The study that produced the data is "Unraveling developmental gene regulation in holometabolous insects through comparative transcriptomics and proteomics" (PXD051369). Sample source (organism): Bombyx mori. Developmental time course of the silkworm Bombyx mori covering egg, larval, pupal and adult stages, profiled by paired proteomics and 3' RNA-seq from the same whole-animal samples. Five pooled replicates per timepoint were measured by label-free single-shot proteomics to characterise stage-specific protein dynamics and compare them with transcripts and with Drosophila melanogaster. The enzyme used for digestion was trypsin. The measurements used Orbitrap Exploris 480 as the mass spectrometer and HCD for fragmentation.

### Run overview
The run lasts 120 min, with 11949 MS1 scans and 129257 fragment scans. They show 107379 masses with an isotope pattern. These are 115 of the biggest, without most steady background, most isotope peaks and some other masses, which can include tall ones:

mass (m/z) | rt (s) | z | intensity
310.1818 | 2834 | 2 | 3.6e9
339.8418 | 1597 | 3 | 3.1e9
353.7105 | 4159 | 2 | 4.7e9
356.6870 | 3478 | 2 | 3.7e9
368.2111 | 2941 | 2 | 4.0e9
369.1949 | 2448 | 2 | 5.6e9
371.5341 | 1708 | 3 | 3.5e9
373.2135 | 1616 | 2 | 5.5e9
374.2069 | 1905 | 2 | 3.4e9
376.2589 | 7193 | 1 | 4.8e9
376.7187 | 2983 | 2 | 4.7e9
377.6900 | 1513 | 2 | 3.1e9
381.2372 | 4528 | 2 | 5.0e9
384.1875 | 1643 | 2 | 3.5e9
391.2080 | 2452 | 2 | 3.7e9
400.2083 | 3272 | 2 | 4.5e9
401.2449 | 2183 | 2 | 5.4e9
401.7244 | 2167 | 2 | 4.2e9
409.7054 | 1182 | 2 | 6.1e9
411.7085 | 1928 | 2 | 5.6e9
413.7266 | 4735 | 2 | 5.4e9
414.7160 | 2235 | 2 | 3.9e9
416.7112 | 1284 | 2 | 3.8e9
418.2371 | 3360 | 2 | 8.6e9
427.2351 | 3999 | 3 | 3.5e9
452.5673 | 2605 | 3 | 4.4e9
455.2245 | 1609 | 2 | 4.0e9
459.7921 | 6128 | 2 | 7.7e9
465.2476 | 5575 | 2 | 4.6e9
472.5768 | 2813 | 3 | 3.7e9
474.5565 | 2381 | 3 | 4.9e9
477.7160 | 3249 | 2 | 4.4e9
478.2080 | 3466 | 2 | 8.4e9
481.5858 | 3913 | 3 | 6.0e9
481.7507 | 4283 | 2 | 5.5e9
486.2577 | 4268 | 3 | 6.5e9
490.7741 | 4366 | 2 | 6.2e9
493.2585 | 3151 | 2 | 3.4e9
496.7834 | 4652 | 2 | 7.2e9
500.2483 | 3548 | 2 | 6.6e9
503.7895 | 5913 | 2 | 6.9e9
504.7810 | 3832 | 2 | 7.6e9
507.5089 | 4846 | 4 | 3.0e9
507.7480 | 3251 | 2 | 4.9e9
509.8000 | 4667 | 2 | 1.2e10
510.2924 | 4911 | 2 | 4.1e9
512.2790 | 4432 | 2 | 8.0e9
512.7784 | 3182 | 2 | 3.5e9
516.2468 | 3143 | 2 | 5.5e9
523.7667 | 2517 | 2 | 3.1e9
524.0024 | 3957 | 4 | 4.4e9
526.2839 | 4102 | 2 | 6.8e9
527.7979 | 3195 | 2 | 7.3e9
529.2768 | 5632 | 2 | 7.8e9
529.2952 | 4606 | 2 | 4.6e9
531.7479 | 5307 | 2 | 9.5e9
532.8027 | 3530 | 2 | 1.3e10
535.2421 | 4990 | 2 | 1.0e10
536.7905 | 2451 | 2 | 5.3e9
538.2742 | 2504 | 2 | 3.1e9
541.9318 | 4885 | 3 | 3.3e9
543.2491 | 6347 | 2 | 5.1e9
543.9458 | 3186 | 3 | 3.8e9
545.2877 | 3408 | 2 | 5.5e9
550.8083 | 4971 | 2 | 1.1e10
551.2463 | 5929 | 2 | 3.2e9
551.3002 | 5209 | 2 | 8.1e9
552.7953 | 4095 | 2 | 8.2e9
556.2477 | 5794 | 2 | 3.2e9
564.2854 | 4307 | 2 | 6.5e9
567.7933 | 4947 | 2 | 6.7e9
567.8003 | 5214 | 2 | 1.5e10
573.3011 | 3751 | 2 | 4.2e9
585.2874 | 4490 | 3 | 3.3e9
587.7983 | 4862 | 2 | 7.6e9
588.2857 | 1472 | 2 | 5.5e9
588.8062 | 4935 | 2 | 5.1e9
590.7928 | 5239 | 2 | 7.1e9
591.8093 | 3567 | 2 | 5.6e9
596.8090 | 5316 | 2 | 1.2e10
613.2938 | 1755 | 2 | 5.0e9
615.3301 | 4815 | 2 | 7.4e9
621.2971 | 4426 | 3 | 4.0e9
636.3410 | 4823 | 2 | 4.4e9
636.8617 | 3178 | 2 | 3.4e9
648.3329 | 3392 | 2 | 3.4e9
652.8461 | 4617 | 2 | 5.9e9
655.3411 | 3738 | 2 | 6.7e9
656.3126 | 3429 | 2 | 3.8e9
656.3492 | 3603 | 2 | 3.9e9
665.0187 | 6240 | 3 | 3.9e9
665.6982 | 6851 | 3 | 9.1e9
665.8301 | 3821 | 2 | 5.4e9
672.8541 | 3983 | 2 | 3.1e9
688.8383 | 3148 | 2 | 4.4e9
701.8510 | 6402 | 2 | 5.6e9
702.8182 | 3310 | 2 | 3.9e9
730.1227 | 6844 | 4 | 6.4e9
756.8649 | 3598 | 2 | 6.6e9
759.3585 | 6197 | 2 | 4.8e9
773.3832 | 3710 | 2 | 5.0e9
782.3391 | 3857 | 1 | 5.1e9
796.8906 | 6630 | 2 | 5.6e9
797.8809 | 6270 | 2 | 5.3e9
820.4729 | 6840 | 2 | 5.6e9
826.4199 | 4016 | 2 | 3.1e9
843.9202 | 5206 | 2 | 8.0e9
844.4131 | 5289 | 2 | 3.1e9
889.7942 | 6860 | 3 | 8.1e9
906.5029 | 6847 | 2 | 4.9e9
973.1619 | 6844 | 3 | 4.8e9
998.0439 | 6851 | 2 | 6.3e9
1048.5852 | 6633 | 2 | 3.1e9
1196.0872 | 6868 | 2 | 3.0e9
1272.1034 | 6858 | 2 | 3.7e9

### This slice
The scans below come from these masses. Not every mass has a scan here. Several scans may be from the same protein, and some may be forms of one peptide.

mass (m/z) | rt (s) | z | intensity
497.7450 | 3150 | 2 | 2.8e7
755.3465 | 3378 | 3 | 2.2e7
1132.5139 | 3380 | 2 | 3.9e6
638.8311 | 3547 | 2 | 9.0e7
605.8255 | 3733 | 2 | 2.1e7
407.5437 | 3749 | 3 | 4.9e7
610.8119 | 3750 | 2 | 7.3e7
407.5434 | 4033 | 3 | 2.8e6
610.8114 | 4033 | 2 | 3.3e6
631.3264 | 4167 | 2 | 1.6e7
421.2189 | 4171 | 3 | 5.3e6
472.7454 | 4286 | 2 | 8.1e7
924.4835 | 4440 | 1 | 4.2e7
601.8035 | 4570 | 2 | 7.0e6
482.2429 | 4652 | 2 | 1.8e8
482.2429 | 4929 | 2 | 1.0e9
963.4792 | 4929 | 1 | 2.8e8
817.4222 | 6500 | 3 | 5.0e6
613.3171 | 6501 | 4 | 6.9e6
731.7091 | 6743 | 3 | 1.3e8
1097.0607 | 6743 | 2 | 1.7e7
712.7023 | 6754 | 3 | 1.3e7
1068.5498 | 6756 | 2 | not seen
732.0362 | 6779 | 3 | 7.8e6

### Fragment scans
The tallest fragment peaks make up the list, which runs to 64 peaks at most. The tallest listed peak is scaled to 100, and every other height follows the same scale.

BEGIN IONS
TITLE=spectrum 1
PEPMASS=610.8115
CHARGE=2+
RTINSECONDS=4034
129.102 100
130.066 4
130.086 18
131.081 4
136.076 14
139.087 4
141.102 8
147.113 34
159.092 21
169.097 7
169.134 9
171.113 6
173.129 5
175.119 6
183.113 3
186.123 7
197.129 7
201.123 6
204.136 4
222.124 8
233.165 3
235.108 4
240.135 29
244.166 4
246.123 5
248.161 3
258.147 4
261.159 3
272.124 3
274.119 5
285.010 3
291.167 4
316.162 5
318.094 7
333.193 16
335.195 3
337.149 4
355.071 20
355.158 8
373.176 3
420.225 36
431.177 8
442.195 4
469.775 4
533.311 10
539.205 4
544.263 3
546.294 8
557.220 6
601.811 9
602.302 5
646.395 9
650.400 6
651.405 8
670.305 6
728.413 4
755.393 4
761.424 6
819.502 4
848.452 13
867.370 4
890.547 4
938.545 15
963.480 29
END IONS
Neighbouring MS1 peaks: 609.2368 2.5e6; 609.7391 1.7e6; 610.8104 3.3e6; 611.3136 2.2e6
Putative peptide: EKN(+0.98)SDLISWK
How sure: 0.99
Source protein: Low molecular mass lipoprotein 4 (LP4, Q00801) (or a close relative)
Ion assignments:
147.11 → y1
333.19 → y2
420.23 → y3
533.31 → y4
646.40 → y5
761.42 → y6
848.45 → y7
963.48 → y8
546.29 → y9^2+
258.15 → b2
373.18 → b3
129.10 → y1-H2O
130.09 → y1-NH3
316.16 → y2-NH3
240.14 → b2-H2O
355.16 → b3-H2O
442.20 → b4-H2O
557.22 → b5-H2O
670.31 → b6-H2O
601.81 → parent-H2O^2+
602.30 → parent-NH3^2+
173.13 → int IS-CO
183.11 → int IS-H2O
201.12 → int IS
246.12 → int SW-CO
274.12 → int SW
318.09 → int N(+0.98)SD
431.18 → int N(+0.98)SDL
159.09 → imm W

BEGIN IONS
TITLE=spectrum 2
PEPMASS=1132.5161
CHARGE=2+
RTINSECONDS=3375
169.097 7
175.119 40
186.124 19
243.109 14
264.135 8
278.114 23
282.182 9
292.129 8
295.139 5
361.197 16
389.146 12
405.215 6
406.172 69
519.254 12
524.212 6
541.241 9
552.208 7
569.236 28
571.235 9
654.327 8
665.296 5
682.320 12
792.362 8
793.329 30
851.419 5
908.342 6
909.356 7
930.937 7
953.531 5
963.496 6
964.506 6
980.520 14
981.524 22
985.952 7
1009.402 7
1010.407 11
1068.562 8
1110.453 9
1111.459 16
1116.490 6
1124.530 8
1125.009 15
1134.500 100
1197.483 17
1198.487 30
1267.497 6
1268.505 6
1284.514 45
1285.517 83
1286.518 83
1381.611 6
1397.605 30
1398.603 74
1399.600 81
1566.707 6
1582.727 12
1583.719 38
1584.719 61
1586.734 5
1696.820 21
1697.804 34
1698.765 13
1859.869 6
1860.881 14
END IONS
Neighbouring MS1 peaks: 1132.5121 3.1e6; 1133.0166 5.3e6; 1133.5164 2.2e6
Putative peptide: YNQYLK(+57.02)LSSTTDC(+57.02)NTQDR
How sure: 0.90
Source protein: Low molecular mass lipoprotein 4 (LP4, Q00801) (or a close relative)
Ion assignments:
175.12 → y1
519.25 → y4
793.33 → y6
1009.40 → y8
1110.45 → y9
1197.48 → y10
1284.51 → y11
1397.61 → y12
1582.73 → y13
278.11 → b2
406.17 → b3
569.24 → b4
682.32 → b5
980.52 → b7
1267.50 → y11-NH3
389.15 → b3-NH3
552.21 → b4-NH3
665.30 → b5-NH3
963.50 → b7-NH3
541.24 → a4
654.33 → a5
405.22 → int QYL
964.51 → b7-NH3 iso1
1268.51 → y11-NH3 iso1

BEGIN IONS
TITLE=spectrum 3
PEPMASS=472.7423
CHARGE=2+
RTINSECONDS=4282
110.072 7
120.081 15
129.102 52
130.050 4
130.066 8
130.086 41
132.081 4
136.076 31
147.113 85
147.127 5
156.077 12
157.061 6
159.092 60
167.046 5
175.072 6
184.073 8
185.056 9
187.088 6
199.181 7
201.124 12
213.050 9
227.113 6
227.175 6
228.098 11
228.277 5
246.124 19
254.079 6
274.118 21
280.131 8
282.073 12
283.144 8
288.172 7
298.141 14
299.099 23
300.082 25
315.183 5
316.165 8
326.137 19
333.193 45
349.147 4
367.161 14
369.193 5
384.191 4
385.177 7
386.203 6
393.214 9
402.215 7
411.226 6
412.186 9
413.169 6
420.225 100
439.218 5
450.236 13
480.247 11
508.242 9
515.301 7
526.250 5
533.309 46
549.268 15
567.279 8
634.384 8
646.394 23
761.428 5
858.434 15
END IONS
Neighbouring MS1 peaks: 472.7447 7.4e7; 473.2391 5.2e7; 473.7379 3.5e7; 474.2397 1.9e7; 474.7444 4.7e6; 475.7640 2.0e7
Against scan 1, this peptide measures about 276.14 Da lighter. Shared peaks include that scan's y1, y2, y3, y4, y5 and y6.
Putative peptide: NS(-18.01)DLISWK
How sure: 0.80
Also possible: NSD(-18.01)LISWK (0.10)
The fragments leave the site open.
Source protein: Low molecular mass lipoprotein 4 (LP4, Q00801) (or a close relative)
Ion assignments (first sequence):
147.11 → y1
333.19 → y2
420.23 → y3
533.31 → y4
646.39 → y5
761.43 → y6
184.07 → b2
299.10 → b3
412.19 → b4
129.10 → y1-H2O
130.09 → y1-NH3
315.18 → y2-H2O
316.17 → y2-NH3
402.22 → y3-H2O
515.30 → y4-H2O
167.05 → b2-NH3
282.07 → b3-NH3
508.24 → b5-NH3
156.08 → a2
384.19 → a4
157.06 → int S(-18.01)D-CO
185.06 → int S(-18.01)D
199.18 → int LI-CO
201.12 → int IS
227.18 → int LI
246.12 → int SW-CO
274.12 → int SW
280.13 → int S(-18.01)DL-H2O
298.14 → int S(-18.01)DL
411.23 → int S(-18.01)DLI
159.09 → imm W

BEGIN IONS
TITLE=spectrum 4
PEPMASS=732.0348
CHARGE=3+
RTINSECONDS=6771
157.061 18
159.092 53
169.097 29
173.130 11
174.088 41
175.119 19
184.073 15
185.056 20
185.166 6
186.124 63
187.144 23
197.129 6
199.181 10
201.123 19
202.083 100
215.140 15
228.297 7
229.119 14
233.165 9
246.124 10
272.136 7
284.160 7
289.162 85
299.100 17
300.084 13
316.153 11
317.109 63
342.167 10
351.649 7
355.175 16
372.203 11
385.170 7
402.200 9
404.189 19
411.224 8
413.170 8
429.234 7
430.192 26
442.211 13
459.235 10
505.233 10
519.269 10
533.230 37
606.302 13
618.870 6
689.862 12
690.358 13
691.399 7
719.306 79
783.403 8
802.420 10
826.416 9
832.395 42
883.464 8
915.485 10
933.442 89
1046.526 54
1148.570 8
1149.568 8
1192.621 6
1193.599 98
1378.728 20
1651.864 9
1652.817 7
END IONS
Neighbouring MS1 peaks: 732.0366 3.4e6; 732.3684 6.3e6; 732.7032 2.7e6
Putative peptide: NSDLISWK(+58.01)FITLWENNR
How sure: 0.75
Also possible: other (0.25)
Source protein: Low molecular mass lipoprotein 4 (LP4, Q00801), if the peptide is right
Ion assignments:
175.12 → y1
289.16 → y2
1192.62 → y9
1378.73 → y10
689.86 → y10^2+
826.42 → y12^2+
202.08 → b2
317.11 → b3
430.19 → b4
1149.57 → b9
272.14 → y2-NH3
184.07 → b2-H2O
185.06 → b2-NH3
299.10 → b3-H2O
300.08 → b3-NH3
413.17 → b4-NH3
174.09 → a2
402.20 → a4
316.15 → int SDL
429.23 → int SDLI
159.09 → imm W
690.36 → y10^2+ iso1

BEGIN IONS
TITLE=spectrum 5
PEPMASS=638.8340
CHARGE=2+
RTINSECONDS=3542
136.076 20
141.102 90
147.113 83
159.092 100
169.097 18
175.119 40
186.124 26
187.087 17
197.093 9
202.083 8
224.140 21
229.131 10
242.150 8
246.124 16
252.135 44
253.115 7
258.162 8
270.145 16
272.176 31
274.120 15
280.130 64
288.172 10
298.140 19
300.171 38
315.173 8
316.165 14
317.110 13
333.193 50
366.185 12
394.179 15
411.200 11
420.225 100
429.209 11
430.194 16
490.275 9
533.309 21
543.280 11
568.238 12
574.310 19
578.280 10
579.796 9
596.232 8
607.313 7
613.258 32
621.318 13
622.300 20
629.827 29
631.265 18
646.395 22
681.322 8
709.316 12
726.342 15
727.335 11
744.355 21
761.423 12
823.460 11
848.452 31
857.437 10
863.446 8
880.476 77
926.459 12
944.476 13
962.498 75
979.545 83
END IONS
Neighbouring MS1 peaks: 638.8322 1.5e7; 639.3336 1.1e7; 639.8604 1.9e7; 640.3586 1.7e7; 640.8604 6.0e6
Compared with scan 1, the neutral mass is about 56.04 Da heavier. The peaks in common include that scan's y1, y2, y3, y4, y5, y6 and y7. Moved by the same mass, divided by the ion's charge: scan 1's b3 to 429.21, y9^2+ to 574.31.
Putative peptide: EK(+57.02)NSDLISWK
How sure: 0.75
Also possible: other (0.25)
Source protein: Low molecular mass lipoprotein 4 (LP4, Q00801) (or a close relative), if the peptide is right
Ion assignments:
147.11 → y1
333.19 → y2
420.23 → y3
533.31 → y4
646.40 → y5
761.42 → y6
848.45 → y7
962.50 → y8
574.31 → y9^2+
429.21 → b3
631.27 → b5
744.36 → b6
857.44 → b7
944.48 → b8
316.17 → y2-NH3
298.14 → b2-NH3
411.20 → b3-H2O
613.26 → b5-H2O
726.34 → b6-H2O
727.34 → b6-NH3
926.46 → b8-H2O
629.83 → parent-H2O^2+
202.08 → int NS
246.12 → int SW-CO
274.12 → int SW
317.11 → int NSD
430.19 → int NSDL
159.09 → imm W

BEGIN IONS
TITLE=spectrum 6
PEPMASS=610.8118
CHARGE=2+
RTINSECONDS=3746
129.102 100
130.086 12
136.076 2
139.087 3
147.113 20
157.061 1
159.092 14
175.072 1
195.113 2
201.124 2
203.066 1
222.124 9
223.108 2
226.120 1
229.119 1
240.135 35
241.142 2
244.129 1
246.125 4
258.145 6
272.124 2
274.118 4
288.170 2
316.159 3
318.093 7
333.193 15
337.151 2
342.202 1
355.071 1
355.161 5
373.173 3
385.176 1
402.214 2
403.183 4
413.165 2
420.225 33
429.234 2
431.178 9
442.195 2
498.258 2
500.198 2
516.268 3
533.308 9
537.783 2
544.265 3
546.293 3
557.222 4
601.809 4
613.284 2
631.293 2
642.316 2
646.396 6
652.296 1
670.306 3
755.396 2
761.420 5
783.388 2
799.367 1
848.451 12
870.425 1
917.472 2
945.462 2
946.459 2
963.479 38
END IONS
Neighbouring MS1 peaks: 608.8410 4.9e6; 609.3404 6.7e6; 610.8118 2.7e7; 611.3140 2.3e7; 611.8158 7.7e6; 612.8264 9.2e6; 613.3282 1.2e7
Same precursor as scan 1, but 5 min earlier. Recurring here: that scan's y2, y3, y4, y5, y6, y7, y8 and y9^2+.
Putative peptide: EKN(+0.98)SDLISWK
How sure: 0.99
Source protein: Low molecular mass lipoprotein 4 (LP4, Q00801) (or a close relative)
Ion assignments:
147.11 → y1
333.19 → y2
420.23 → y3
533.31 → y4
646.40 → y5
761.42 → y6
848.45 → y7
963.48 → y8
546.29 → y9^2+
258.15 → b2
373.17 → b3
129.10 → y1-H2O
130.09 → y1-NH3
402.21 → y3-H2O
945.46 → y8-H2O
946.46 → y8-NH3
537.78 → y9-NH3^2+
240.14 → b2-H2O
355.16 → b3-H2O
442.20 → b4-H2O
557.22 → b5-H2O
670.31 → b6-H2O
783.39 → b7-H2O
870.43 → b8-H2O
601.81 → parent-H2O^2+
175.07 → int N(+0.98)S-CO
201.12 → int IS
203.07 → int N(+0.98)S
229.12 → int DL
244.13 → int KN(+0.98)
246.13 → int SW-CO
274.12 → int SW
318.09 → int N(+0.98)SD
342.20 → int DLI
429.23 → int SDLI
431.18 → int N(+0.98)SDL
159.09 → imm W

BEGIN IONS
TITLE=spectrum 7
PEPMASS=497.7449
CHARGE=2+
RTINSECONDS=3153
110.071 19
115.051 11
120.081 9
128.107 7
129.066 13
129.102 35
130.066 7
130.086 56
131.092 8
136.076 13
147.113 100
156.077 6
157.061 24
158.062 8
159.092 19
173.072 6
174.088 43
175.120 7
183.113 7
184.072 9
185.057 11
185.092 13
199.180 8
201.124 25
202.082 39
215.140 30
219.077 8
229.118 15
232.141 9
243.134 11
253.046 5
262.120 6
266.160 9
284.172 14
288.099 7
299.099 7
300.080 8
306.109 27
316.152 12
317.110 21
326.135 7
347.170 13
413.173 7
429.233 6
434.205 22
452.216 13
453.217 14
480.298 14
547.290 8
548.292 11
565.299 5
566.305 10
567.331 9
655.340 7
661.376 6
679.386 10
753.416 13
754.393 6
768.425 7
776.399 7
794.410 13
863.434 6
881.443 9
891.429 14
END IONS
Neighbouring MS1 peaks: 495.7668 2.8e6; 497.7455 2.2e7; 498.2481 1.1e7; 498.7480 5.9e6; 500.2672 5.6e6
Putative peptide: NSDLISW(+31.99)K
How sure: 0.90
Source protein: Low molecular mass lipoprotein 4 (LP4, Q00801) (or a close relative)
Ion assignments:
147.11 → y1
452.22 → y3
565.30 → y4
202.08 → b2
317.11 → b3
129.10 → y1-H2O
130.09 → y1-NH3
347.17 → y2-H2O
434.21 → y3-H2O
547.29 → y4-H2O
184.07 → b2-H2O
185.06 → b2-NH3
299.10 → b3-H2O
300.08 → b3-NH3
174.09 → a2
316.15 → int SDL
429.23 → int SDLI
159.09 → imm W

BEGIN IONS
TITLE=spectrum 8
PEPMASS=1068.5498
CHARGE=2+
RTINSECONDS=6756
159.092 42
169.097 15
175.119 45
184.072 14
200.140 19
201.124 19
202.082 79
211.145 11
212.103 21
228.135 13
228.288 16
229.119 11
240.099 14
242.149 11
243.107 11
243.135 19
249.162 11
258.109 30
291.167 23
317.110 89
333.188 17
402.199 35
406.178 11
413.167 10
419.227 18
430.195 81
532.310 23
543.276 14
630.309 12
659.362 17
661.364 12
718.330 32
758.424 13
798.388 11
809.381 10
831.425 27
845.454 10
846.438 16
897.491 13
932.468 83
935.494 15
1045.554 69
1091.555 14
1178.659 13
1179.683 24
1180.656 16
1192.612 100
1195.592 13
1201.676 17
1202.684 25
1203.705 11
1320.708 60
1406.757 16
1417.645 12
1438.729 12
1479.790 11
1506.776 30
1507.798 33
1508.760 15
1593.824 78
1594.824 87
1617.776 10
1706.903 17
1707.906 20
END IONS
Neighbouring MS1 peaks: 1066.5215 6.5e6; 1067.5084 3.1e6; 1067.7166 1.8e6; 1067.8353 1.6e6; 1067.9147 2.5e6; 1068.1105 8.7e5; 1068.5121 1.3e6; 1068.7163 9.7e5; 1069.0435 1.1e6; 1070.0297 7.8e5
Against scan 7, the neutral mass is about 1141.61 Da heavier. The peaks in common include that scan's b2 and b3. Shifted by that mass: scan 7's y3 to 1593.82 (y12 here), y4 to 1706.90 (y13 here).
Putative peptide: NSDLISWKFITLWENNR
How sure: 0.99
Source protein: Low molecular mass lipoprotein 4 (LP4, Q00801)
Ion assignments:
175.12 → y1
718.33 → y5
932.47 → y7
1045.55 → y8
1192.61 → y9
1320.71 → y10
1506.78 → y11
1593.82 → y12
1706.90 → y13
202.08 → b2
317.11 → b3
430.20 → b4
543.28 → b5
630.31 → b6
1091.56 → b9
845.45 → y13-NH3^2+
184.07 → b2-H2O
413.17 → b4-NH3
798.39 → b7-H2O
402.20 → a4
201.12 → int IS
229.12 → int DL
159.09 → imm W
1594.82 → y12 iso1
1707.91 → y13 iso1

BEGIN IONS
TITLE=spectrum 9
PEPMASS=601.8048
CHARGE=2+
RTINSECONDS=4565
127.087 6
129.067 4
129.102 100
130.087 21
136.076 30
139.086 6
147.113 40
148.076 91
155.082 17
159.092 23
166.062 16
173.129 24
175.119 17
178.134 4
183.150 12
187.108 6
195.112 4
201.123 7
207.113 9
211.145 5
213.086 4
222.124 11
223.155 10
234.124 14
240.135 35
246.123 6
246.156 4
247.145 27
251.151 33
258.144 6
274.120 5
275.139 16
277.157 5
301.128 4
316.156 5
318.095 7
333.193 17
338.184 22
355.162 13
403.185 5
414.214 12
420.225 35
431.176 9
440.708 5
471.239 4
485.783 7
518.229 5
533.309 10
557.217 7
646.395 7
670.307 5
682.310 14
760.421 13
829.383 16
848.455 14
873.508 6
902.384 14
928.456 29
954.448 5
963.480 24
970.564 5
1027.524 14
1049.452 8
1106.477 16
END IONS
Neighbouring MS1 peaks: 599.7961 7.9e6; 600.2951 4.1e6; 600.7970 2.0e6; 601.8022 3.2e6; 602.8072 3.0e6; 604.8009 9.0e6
Compared with scan 1, this peptide measures about 18.01 Da lighter. Recurring here: that scan's b2, y1, y2, y3, y4, y5 and y7. Moved by the same mass: scan 1's b3 to 355.16.
Putative peptide: EKN(-17.03)SDLISWK
How sure: 0.90
Source protein: Low molecular mass lipoprotein 4 (LP4, Q00801) (or a close relative)
Ion assignments:
147.11 → y1
333.19 → y2
420.23 → y3
533.31 → y4
646.40 → y5
848.46 → y7
258.14 → b2
355.16 → b3
557.22 → b5
670.31 → b6
129.10 → y1-H2O
130.09 → y1-NH3
240.14 → b2-H2O
159.09 → imm W

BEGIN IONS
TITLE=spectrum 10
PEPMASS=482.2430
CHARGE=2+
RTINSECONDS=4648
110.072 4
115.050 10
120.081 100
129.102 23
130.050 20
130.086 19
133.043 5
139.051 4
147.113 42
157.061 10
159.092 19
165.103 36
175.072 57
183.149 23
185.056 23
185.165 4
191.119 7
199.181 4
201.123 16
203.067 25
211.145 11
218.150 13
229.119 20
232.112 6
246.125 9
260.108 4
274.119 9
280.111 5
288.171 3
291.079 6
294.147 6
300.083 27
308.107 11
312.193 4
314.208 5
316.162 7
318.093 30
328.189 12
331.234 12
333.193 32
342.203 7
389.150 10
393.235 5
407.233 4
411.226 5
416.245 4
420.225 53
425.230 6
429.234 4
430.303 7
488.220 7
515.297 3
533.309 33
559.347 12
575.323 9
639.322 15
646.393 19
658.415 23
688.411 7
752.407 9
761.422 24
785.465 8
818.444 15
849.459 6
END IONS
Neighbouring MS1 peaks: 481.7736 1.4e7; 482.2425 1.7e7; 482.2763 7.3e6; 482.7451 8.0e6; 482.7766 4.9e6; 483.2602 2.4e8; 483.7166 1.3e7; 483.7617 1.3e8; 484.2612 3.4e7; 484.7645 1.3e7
Relative to scan 1, the neutral mass is about 257.14 Da lighter. The peaks in common include scan 1's y1, y2, y3, y4, y5 and y6.
Putative peptide: N(+0.98)SDLISWK
How sure: 0.98
Source protein: Low molecular mass lipoprotein 4 (LP4, Q00801) (or a close relative)
Ion assignments:
147.11 → y1
333.19 → y2
420.23 → y3
533.31 → y4
646.39 → y5
761.42 → y6
203.07 → b2
318.09 → b3
129.10 → y1-H2O
130.09 → y1-NH3
515.30 → y4-H2O
185.06 → b2-H2O
300.08 → b3-H2O
175.07 → a2
201.12 → int IS
229.12 → int DL
246.13 → int SW-CO
274.12 → int SW
314.21 → int LIS
342.20 → int DLI
429.23 → int SDLI
159.09 → imm W

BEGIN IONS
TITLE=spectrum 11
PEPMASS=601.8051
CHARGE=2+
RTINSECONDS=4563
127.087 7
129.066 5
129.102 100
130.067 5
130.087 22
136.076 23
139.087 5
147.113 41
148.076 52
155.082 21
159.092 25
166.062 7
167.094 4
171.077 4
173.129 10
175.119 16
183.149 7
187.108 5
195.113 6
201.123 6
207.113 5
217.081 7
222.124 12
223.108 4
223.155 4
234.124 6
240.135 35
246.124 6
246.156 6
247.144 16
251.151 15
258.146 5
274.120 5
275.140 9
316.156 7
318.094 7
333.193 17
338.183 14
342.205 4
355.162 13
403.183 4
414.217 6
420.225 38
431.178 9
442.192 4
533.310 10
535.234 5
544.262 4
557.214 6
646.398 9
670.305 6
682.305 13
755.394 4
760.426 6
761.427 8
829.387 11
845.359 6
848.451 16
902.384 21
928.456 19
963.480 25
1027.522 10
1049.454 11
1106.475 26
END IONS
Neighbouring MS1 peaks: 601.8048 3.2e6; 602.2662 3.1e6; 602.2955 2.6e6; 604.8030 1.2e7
Same precursor as scan 9 and at about the same time. Shared peaks include that scan's b5, b6, y1, y2, y3, y4, y5 and y7.
Putative peptide: EKN(-17.03)SDLISWK
How sure: 0.90
Source protein: Low molecular mass lipoprotein 4 (LP4, Q00801) (or a close relative)
Ion assignments:
147.11 → y1
333.19 → y2
420.23 → y3
533.31 → y4
646.40 → y5
761.43 → y6
848.45 → y7
258.15 → b2
355.16 → b3
442.19 → b4
557.21 → b5
670.31 → b6
129.10 → y1-H2O
130.09 → y1-NH3
240.14 → b2-H2O
342.21 → int DLI
159.09 → imm W

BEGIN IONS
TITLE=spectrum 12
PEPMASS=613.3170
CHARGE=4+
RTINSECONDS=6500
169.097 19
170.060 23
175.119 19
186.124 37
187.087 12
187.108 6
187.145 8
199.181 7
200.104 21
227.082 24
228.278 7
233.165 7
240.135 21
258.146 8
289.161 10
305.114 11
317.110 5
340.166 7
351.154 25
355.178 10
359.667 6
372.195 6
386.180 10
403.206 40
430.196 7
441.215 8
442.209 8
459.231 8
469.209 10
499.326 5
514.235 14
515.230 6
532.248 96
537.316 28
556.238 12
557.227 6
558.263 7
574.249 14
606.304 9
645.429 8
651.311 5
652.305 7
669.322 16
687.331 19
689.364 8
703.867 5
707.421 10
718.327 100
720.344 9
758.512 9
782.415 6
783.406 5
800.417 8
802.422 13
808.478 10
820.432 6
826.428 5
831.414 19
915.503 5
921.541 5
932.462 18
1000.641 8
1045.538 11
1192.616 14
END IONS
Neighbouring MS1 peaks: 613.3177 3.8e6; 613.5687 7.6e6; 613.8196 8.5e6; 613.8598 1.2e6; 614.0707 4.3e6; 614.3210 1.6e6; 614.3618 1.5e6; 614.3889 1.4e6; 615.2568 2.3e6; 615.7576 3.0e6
Relative to scan 8, this peptide measures about 314.15 Da heavier. Shared peaks include scan 8's y1, y5, y7, y8 and y9.
Putative peptide: EKNSDLISWK(+57.02)FITLWENNR
How sure: 0.90
Source protein: Low molecular mass lipoprotein 4 (LP4, Q00801)
Ion assignments:
175.12 → y1
289.16 → y2
403.21 → y3
532.25 → y4
718.33 → y5
359.67 → y5^2+
831.41 → y6
932.46 → y7
1045.54 → y8
1192.62 → y9
689.36 → y10^2+
782.42 → y11^2+
258.15 → b2
574.25 → b5
687.33 → b6
800.42 → b7
386.18 → y3-NH3
514.24 → y4-H2O
351.15 → y5-NH3^2+
240.14 → b2-H2O
441.22 → b4-H2O
556.24 → b5-H2O
557.23 → b5-NH3
669.32 → b6-H2O
317.11 → int NSD
430.20 → int NSDL
606.30 → int SWK(+57.02)F

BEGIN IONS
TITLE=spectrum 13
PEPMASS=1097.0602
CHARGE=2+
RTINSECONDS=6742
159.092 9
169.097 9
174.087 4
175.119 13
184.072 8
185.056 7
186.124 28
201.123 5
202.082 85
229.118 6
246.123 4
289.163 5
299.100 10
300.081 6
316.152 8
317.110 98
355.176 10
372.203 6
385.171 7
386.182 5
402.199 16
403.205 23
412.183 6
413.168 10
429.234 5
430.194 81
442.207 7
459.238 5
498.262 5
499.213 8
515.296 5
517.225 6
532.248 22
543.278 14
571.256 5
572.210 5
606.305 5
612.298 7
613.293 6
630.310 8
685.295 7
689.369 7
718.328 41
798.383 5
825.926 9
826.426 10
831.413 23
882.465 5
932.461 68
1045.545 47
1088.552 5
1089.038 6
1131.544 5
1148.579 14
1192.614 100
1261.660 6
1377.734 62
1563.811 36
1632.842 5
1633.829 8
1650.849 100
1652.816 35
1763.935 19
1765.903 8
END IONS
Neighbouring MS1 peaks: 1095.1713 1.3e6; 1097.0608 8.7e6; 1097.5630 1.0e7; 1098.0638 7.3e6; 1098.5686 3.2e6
Against scan 8, the neutral mass is about 57.02 Da heavier. The peaks in common include that scan's b4, b5, b6, y1, y5, y7, y8 and y9. Shifted by that mass: that scan's b9 to 1148.58, y10 to 1377.73, y11 to 1563.81, y12 to 1650.85, y13 to 1763.94.
Putative peptide: NSDLISWK(+57.02)FITLWENNR
How sure: 0.90
Source protein: Low molecular mass lipoprotein 4 (LP4, Q00801)
Ion assignments:
175.12 → y1
289.16 → y2
403.21 → y3
532.25 → y4
718.33 → y5
831.41 → y6
932.46 → y7
1045.55 → y8
1192.61 → y9
1377.73 → y10
689.37 → y10^2+
1563.81 → y11
1650.85 → y12
825.93 → y12^2+
1763.94 → y13
882.47 → y13^2+
202.08 → b2
317.11 → b3
430.19 → b4
543.28 → b5
630.31 → b6
1148.58 → b9
1261.66 → b10
386.18 → y3-NH3
1632.84 → y12-H2O
1633.83 → y12-NH3
184.07 → b2-H2O
185.06 → b2-NH3
299.10 → b3-H2O
300.08 → b3-NH3
412.18 → b4-H2O
413.17 → b4-NH3
612.30 → b6-H2O
798.38 → b7-H2O
1131.54 → b9-NH3
174.09 → a2
402.20 → a4
1088.55 → parent-NH3^2+
201.12 → int IS
229.12 → int DL
316.15 → int SDL
372.20 → int WK(+57.02)
429.23 → int SDLI
459.24 → int SWK(+57.02)
606.31 → int SWK(+57.02)F
159.09 → imm W
826.43 → y12^2+ iso1

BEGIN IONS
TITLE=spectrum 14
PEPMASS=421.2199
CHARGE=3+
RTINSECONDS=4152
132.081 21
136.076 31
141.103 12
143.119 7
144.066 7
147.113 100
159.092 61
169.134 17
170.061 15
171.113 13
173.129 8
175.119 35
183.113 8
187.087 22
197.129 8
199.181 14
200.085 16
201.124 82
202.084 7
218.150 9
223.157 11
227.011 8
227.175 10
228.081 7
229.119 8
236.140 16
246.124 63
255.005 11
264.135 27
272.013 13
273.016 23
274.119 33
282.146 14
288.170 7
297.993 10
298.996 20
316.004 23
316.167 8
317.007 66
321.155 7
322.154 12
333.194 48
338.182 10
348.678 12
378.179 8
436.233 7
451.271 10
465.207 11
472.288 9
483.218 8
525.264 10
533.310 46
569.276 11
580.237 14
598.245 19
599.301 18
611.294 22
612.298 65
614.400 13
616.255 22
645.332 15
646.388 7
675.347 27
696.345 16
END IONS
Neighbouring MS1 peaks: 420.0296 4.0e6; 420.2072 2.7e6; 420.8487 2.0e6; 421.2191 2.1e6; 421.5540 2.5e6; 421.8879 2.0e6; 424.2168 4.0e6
Putative peptide: (+42.01)-EKNSDLISWK
How sure: 0.25
Also possible: EK(+42.01)NSDLISWK (0.10); other (0.65)
The fragments leave the site open.
Source protein: Low molecular mass lipoprotein 4 (LP4, Q00801) (or a close relative), if the peptide is right
Ion assignments (first sequence):
147.11 → y1
333.19 → y2
533.31 → y4
646.39 → y5
616.26 → b5
316.17 → y2-NH3
282.15 → b2-H2O
483.22 → b4-H2O
598.25 → b5-H2O
144.07 → a1
159.09 → imm W

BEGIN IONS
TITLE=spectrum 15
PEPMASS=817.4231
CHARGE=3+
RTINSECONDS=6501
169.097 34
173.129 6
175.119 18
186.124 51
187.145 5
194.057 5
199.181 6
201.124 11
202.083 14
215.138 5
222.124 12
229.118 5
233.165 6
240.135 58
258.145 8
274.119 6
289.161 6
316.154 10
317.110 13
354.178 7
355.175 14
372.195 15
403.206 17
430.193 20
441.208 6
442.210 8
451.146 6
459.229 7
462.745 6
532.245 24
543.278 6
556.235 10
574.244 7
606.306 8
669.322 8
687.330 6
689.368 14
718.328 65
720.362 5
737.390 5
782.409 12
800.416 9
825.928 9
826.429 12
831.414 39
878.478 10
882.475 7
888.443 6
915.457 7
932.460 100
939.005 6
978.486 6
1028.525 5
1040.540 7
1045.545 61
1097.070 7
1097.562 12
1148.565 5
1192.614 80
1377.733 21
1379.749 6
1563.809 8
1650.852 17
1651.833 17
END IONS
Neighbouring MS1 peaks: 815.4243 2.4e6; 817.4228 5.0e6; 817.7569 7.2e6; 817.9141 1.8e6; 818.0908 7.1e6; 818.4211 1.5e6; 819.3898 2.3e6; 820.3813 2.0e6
The same neutral mass as scan 12, in a different charge state and at about the same time. The peaks in common include scan 12's y4, y5, y6, y7, y8, y9, y10^2+ and y11^2+.
Putative peptide: EKNSDLISWK(+57.02)FITLWENNR
How sure: 0.90
Source protein: Low molecular mass lipoprotein 4 (LP4, Q00801)
Ion assignments:
175.12 → y1
289.16 → y2
403.21 → y3
532.25 → y4
718.33 → y5
831.41 → y6
932.46 → y7
1045.55 → y8
1192.61 → y9
1377.73 → y10
689.37 → y10^2+
1563.81 → y11
782.41 → y11^2+
1650.85 → y12
825.93 → y12^2+
882.48 → y13^2+
939.01 → y14^2+
1097.07 → y17^2+
258.15 → b2
574.24 → b5
687.33 → b6
800.42 → b7
1028.53 → y8-NH3
240.14 → b2-H2O
354.18 → b3-H2O
441.21 → b4-H2O
556.24 → b5-H2O
669.32 → b6-H2O
173.13 → int IS-CO
187.15 → int IT-CO
201.12 → int IS
202.08 → int NS
215.14 → int IT
229.12 → int DL
274.12 → int SW
317.11 → int NSD
430.19 → int NSDL
606.31 → int SWK(+57.02)F
826.43 → y12^2+ iso1
1097.56 → y17^2+ iso1

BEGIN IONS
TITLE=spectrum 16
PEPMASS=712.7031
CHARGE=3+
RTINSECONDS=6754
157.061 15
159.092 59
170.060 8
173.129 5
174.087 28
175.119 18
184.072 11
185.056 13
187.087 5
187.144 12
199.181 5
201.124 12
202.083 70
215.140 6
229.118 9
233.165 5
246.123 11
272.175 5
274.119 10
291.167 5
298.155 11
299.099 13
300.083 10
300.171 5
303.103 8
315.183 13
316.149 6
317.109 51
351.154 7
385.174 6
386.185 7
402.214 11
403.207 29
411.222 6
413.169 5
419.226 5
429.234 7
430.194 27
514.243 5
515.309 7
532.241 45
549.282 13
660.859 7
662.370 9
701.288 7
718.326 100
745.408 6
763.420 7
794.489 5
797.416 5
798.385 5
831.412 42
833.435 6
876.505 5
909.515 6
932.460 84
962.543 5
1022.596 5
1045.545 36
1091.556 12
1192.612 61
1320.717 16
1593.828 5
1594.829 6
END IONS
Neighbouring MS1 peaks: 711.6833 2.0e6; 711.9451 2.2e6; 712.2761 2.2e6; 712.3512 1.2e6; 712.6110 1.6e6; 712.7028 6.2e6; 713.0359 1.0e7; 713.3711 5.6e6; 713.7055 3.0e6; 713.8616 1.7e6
Same neutral mass as scan 8, in a different charge state and at about the same time. Recurring here: that scan's b9, y1, y5, y7, y8, y9, y10 and y12.
Putative peptide: NSDLISWKFITLWENNR
How sure: 0.99
Source protein: Low molecular mass lipoprotein 4 (LP4, Q00801)
Ion assignments:
175.12 → y1
403.21 → y3
718.33 → y5
831.41 → y6
932.46 → y7
1045.55 → y8
1192.61 → y9
1320.72 → y10
660.86 → y10^2+
1593.83 → y12
797.42 → y12^2+
202.08 → b2
317.11 → b3
430.19 → b4
1091.56 → b9
514.24 → y4-H2O
351.15 → y5-NH3^2+
184.07 → b2-H2O
185.06 → b2-NH3
299.10 → b3-H2O
300.08 → b3-NH3
413.17 → b4-NH3
798.39 → b7-H2O
174.09 → a2
173.13 → int IS-CO
187.14 → int IT-CO
201.12 → int IS
215.14 → int IT
229.12 → int DL
246.12 → int SW-CO
272.18 → int LW-CO
274.12 → int SW
300.17 → int LW
315.18 → int WK
316.15 → int SDL
402.21 → int SWK
429.23 → int SDLI
549.28 → int SWKF
159.09 → imm W
1594.83 → y12 iso1

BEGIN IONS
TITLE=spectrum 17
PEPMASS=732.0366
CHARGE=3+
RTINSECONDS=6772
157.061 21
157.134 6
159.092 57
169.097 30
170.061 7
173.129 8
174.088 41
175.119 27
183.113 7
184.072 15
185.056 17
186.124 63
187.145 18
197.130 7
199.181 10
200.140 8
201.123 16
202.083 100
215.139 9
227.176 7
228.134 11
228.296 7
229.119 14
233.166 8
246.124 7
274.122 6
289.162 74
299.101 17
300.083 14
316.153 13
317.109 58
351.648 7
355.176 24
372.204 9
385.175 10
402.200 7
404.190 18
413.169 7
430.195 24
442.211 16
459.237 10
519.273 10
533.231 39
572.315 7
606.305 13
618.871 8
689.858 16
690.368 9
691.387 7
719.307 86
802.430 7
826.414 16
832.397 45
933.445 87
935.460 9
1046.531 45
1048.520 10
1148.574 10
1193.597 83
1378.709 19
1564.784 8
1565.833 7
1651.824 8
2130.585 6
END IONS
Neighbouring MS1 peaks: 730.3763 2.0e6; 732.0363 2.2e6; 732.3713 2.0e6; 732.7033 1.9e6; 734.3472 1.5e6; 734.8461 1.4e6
Compared with scan 13, this peptide measures about 0.98 Da heavier. Shared peaks include scan 13's b2, b3, b4, y1 and y2. Shifted by that mass, divided by the ion's charge: scan 13's y10 to 1378.71, y10^2+ to 689.86, y11 to 1564.78, y12 to 1651.82, y12^2+ to 826.41.
Putative peptide: NSDLISWK(+58.01)FITLWENNR
How sure: 0.65
Also possible: other (0.35)
Source protein: Low molecular mass lipoprotein 4 (LP4, Q00801), if the peptide is right
Ion assignments:
175.12 → y1
289.16 → y2
1378.71 → y10
689.86 → y10^2+
1564.78 → y11
1651.82 → y12
826.41 → y12^2+
202.08 → b2
317.11 → b3
430.20 → b4
184.07 → b2-H2O
185.06 → b2-NH3
299.10 → b3-H2O
300.08 → b3-NH3
413.17 → b4-NH3
174.09 → a2
402.20 → a4
316.15 → int SDL
159.09 → imm W

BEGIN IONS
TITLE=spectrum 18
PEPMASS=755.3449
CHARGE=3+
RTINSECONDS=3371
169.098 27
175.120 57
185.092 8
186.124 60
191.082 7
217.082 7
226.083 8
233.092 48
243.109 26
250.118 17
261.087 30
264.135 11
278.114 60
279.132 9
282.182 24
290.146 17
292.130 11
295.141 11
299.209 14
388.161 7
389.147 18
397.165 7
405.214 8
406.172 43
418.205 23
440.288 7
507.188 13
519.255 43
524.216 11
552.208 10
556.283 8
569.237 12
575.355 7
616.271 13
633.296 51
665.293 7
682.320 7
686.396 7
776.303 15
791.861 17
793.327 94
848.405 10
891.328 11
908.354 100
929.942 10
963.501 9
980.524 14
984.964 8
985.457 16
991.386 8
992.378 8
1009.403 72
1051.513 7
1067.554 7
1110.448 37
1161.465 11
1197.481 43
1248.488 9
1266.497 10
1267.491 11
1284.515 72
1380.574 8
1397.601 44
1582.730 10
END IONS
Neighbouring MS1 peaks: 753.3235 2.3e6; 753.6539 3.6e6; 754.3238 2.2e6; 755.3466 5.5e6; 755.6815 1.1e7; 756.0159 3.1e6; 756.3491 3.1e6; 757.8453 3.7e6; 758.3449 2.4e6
The same neutral mass as scan 2, in a different charge state and at about the same time. Recurring here: that scan's y4, y6, y8, y9, y10, y11, y12 and y13.
Putative peptide: YNQYLK(+57.02)LSSTTDC(+57.02)NTQDR
How sure: 0.90
Source protein: Low molecular mass lipoprotein 4 (LP4, Q00801) (or a close relative)
Ion assignments:
175.12 → y1
290.15 → y2
418.21 → y3
519.26 → y4
633.30 → y5
793.33 → y6
397.17 → y6^2+
908.35 → y7
1009.40 → y8
1110.45 → y9
1197.48 → y10
1284.52 → y11
1397.60 → y12
1582.73 → y13
791.86 → y13^2+
848.41 → y14^2+
929.94 → y15^2+
278.11 → b2
406.17 → b3
569.24 → b4
682.32 → b5
980.52 → b7
1067.55 → b8
616.27 → y5-NH3
776.30 → y6-NH3
891.33 → y7-NH3
991.39 → y8-H2O
992.38 → y8-NH3
1266.50 → y11-H2O
1267.49 → y11-NH3
1380.57 → y12-NH3
984.96 → y16-H2O^2+
985.46 → y16-NH3^2+
261.09 → b2-NH3
388.16 → b3-H2O
389.15 → b3-NH3
552.21 → b4-NH3
665.29 → b5-NH3
963.50 → b7-NH3
250.12 → a2
217.08 → int TD
243.11 → int NQ
264.14 → int QY-CO
292.13 → int QY
299.21 → int LK(+57.02)
405.21 → int QYL
575.36 → int YLK(+57.02)L

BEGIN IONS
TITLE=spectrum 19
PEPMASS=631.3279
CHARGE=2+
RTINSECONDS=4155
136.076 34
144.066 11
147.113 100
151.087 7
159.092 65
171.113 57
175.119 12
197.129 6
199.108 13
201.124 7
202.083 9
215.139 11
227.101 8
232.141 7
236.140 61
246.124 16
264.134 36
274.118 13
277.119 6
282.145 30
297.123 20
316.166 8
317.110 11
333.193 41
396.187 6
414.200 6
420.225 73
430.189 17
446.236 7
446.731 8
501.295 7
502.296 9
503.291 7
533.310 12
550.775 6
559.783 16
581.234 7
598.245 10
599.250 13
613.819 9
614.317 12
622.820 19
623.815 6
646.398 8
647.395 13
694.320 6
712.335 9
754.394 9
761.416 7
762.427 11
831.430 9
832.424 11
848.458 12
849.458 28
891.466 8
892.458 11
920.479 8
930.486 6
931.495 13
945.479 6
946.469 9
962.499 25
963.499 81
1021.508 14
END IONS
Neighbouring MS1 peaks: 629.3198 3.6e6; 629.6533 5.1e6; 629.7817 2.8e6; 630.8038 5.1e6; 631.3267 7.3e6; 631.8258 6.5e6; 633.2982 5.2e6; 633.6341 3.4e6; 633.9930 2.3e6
Compared with scan 6, this peptide measures about 41.03 Da heavier. The peaks in common include that scan's y1, y2, y3, y4, y5, y6 and y7. Shifted by that mass: scan 6's b3 to 414.20.
Putative peptide: (+42.01)-EKNSDLISWK
How sure: 0.50
Also possible: EK(+42.01)NSDLISWK (0.35)
The fragments leave the site open.
Source protein: Low molecular mass lipoprotein 4 (LP4, Q00801) (or a close relative)
Ion assignments (first sequence):
147.11 → y1
333.19 → y2
420.23 → y3
533.31 → y4
646.40 → y5
761.42 → y6
848.46 → y7
962.50 → y8
414.20 → b3
316.17 → y2-NH3
831.43 → y7-NH3
945.48 → y8-NH3
282.15 → b2-H2O
396.19 → b3-H2O
598.25 → b5-H2O
144.07 → a1
622.82 → parent-NH3^2+
317.11 → int NSD
159.09 → imm W

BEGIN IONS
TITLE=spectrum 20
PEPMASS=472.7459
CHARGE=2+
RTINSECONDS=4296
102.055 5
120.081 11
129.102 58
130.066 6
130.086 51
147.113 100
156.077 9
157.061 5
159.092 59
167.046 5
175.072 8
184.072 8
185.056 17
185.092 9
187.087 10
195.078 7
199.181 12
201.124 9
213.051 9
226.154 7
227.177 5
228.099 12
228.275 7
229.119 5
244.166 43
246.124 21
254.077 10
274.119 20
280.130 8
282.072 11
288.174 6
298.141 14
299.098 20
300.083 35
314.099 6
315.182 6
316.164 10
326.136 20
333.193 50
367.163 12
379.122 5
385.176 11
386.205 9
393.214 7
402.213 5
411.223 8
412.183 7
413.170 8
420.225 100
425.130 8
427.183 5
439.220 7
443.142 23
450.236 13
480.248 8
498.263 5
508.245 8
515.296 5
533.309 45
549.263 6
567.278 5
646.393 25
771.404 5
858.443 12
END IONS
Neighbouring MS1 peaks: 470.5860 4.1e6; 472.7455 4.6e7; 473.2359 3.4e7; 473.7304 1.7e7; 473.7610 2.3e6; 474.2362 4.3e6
Relative to scan 10, the neutral mass is about 18.99 Da lighter. Shared peaks include scan 10's y1, y2, y3, y4 and y5. Moved by the same mass: scan 10's b3 to 299.10.
Putative peptide: NSD(-18.01)LISWK
How sure: 0.55
Also possible: NS(-18.01)DLISWK (0.35)
The fragments leave the site open.
Source protein: Low molecular mass lipoprotein 4 (LP4, Q00801) (or a close relative)
Ion assignments (first sequence):
147.11 → y1
333.19 → y2
420.23 → y3
533.31 → y4
646.39 → y5
299.10 → b3
412.18 → b4
129.10 → y1-H2O
130.09 → y1-NH3
315.18 → y2-H2O
316.16 → y2-NH3
402.21 → y3-H2O
515.30 → y4-H2O
184.07 → b2-H2O
185.06 → b2-NH3
282.07 → b3-NH3
508.25 → b5-NH3
199.18 → int LI-CO
201.12 → int IS
227.18 → int LI
246.12 → int SW-CO
274.12 → int SW
280.13 → int SD(-18.01)L-H2O
298.14 → int SD(-18.01)L
411.22 → int SD(-18.01)LI
159.09 → imm W

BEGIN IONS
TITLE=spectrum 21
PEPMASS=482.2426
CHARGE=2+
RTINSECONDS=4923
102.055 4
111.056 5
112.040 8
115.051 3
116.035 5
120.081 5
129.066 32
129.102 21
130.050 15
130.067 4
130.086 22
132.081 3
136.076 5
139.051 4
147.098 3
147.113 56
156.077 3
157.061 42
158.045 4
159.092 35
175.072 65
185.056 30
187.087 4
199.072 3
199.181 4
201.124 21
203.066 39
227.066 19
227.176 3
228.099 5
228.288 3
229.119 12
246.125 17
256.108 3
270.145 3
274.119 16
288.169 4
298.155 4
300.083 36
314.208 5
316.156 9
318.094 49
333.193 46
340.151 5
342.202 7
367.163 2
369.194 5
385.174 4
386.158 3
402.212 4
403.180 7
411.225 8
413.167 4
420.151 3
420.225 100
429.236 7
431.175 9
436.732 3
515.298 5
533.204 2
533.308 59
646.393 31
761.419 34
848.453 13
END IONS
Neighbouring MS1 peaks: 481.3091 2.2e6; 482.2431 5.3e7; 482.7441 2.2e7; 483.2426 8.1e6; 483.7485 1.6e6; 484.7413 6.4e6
Same precursor as scan 10, but 5 min later. Shared peaks include that scan's b2, b3, y1, y2, y3, y4, y5 and y6.
Putative peptide: N(+0.98)SDLISWK
How sure: 0.99
Source protein: Low molecular mass lipoprotein 4 (LP4, Q00801) (or a close relative)
Ion assignments:
147.11 → y1
333.19 → y2
420.23 → y3
533.31 → y4
646.39 → y5
761.42 → y6
848.45 → y7
203.07 → b2
318.09 → b3
431.18 → b4
129.10 → y1-H2O
130.09 → y1-NH3
402.21 → y3-H2O
515.30 → y4-H2O
185.06 → b2-H2O
300.08 → b3-H2O
413.17 → b4-H2O
175.07 → a2
403.18 → a4
199.18 → int LI-CO
201.12 → int IS
227.18 → int LI
229.12 → int DL
246.13 → int SW-CO
256.11 → int SW-H2O
274.12 → int SW
314.21 → int LIS
342.20 → int DLI
429.24 → int SDLI
159.09 → imm W

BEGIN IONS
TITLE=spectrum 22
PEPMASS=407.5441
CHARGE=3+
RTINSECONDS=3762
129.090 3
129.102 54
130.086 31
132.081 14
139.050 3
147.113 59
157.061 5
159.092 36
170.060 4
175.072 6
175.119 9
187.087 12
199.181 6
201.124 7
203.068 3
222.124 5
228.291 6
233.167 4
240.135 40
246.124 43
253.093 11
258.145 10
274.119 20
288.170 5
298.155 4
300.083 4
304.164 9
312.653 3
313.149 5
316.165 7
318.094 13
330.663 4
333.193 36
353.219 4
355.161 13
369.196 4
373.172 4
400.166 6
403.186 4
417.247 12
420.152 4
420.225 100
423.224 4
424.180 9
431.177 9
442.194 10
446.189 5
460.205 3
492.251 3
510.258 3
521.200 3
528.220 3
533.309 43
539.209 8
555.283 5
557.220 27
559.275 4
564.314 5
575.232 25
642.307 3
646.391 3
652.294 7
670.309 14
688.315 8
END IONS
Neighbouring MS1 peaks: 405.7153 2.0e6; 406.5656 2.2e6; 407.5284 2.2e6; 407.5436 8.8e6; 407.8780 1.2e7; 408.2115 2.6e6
Same neutral mass as scan 6, in a different charge state and at about the same time. The peaks in common include that scan's b2, b3, y1, y2, y3, y4 and y5.
Putative peptide: EKN(+0.98)SDLISWK
How sure: 0.99
Source protein: Low molecular mass lipoprotein 4 (LP4, Q00801) (or a close relative)
Ion assignments:
147.11 → y1
333.19 → y2
420.23 → y3
533.31 → y4
646.39 → y5
258.15 → b2
373.17 → b3
187.09 → b3^2+
460.21 → b4
575.23 → b5
688.32 → b6
129.10 → y1-H2O
130.09 → y1-NH3
316.17 → y2-NH3
240.14 → b2-H2O
355.16 → b3-H2O
442.19 → b4-H2O
557.22 → b5-H2O
670.31 → b6-H2O
175.07 → int N(+0.98)S-CO
201.12 → int IS
203.07 → int N(+0.98)S
246.12 → int SW-CO
274.12 → int SW
300.08 → int N(+0.98)SD-H2O
318.09 → int N(+0.98)SD
431.18 → int N(+0.98)SDL
446.19 → int KN(+0.98)SD
159.09 → imm W

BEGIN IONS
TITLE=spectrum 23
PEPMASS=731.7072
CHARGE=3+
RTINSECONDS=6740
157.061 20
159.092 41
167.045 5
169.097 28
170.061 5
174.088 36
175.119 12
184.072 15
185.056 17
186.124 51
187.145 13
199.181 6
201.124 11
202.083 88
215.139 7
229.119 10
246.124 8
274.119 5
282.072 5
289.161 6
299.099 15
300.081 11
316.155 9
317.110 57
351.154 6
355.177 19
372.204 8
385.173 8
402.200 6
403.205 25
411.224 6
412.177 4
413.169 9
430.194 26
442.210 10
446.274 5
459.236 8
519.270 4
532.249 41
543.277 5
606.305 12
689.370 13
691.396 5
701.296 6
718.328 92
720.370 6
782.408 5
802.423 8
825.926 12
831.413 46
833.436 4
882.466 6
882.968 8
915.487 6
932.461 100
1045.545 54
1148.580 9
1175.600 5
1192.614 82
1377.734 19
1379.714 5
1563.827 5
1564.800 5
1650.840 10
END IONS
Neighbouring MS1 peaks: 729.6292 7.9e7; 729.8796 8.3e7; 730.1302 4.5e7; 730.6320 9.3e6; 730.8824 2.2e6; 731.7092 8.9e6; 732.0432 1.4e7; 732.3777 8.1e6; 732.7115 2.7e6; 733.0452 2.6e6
Same neutral mass as scan 13, at another charge and at about the same time. Shared peaks include that scan's y7, y8, y9, y10, y10^2+, y12, y12^2+ and y13^2+.
Putative peptide: NSDLISWK(+57.02)FITLWENNR
How sure: 0.90
Source protein: Low molecular mass lipoprotein 4 (LP4, Q00801)
Ion assignments:
175.12 → y1
289.16 → y2
403.21 → y3
532.25 → y4
718.33 → y5
831.41 → y6
932.46 → y7
1045.55 → y8
1192.61 → y9
1377.73 → y10
689.37 → y10^2+
782.41 → y11^2+
1650.84 → y12
825.93 → y12^2+
882.47 → y13^2+
202.08 → b2
317.11 → b3
430.19 → b4
543.28 → b5
1148.58 → b9
701.30 → y5-NH3
351.15 → y5-NH3^2+
184.07 → b2-H2O
185.06 → b2-NH3
299.10 → b3-H2O
300.08 → b3-NH3
413.17 → b4-NH3
174.09 → a2
402.20 → a4
187.15 → int IT-CO
201.12 → int IS
215.14 → int IT
229.12 → int DL
246.12 → int SW-CO
274.12 → int SW
372.20 → int WK(+57.02)
446.27 → int K(+57.02)FI
459.24 → int SWK(+57.02)
519.27 → int WK(+57.02)F
606.31 → int SWK(+57.02)F
159.09 → imm W
882.97 → y13^2+ iso1

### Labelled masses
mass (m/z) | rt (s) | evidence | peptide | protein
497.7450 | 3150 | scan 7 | NSDLISW(+31.99)K | LP4 (or a close relative)
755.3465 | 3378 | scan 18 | YNQYLK(+57.02)LSSTTDC(+57.02)NTQDR | LP4 (or a close relative)
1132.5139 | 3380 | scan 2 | YNQYLK(+57.02)LSSTTDC(+57.02)NTQDR | LP4 (or a close relative)
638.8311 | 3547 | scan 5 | EK(+57.02)NSDLISWK (uncertain) | LP4 (or a close relative), if the peptide is right
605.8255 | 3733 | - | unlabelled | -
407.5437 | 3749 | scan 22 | EKN(+0.98)SDLISWK | LP4 (or a close relative)
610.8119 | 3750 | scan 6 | EKN(+0.98)SDLISWK | LP4 (or a close relative)
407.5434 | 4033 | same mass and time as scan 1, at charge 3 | EKN(+0.98)SDLISWK | LP4 (or a close relative)
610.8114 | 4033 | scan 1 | EKN(+0.98)SDLISWK | LP4 (or a close relative)
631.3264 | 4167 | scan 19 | (+42.01)-EKNSDLISWK (site uncertain) | LP4 (or a close relative)
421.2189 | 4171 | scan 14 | (+42.01)-EKNSDLISWK (only a guess) | LP4 (or a close relative), if the peptide is right
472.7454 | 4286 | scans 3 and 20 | NS(-18.01)DLISWK (site uncertain) | LP4 (or a close relative)
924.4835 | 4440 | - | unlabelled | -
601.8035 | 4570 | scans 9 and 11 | EKN(-17.03)SDLISWK | LP4 (or a close relative)
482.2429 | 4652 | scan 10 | N(+0.98)SDLISWK | LP4 (or a close relative)
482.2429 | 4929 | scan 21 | N(+0.98)SDLISWK | LP4 (or a close relative)
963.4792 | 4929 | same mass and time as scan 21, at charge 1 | N(+0.98)SDLISWK | LP4 (or a close relative)
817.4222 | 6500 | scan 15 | EKNSDLISWK(+57.02)FITLWENNR | LP4
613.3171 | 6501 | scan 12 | EKNSDLISWK(+57.02)FITLWENNR | LP4
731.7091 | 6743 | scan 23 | NSDLISWK(+57.02)FITLWENNR | LP4
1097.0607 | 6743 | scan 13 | NSDLISWK(+57.02)FITLWENNR | LP4
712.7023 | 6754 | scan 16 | NSDLISWKFITLWENNR | LP4
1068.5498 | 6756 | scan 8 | NSDLISWKFITLWENNR | LP4
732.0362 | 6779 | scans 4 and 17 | NSDLISWK(+58.01)FITLWENNR (uncertain) | LP4, if the peptide is right

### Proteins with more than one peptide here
- Scans 1, 2, 3, 6, 7, 8, 9, 10, 11, 12, 13, 15, 16, 18, 19, 20, 21, 22 and 23: 5 peptides of Low molecular mass lipoprotein 4 (LP4, Q00801). These scans cover residues 144-162 and 172-189 of its 263 residues. 3 of the peptides could also come from a close relative. Scans 4, 5, 14 and 17 may belong here too.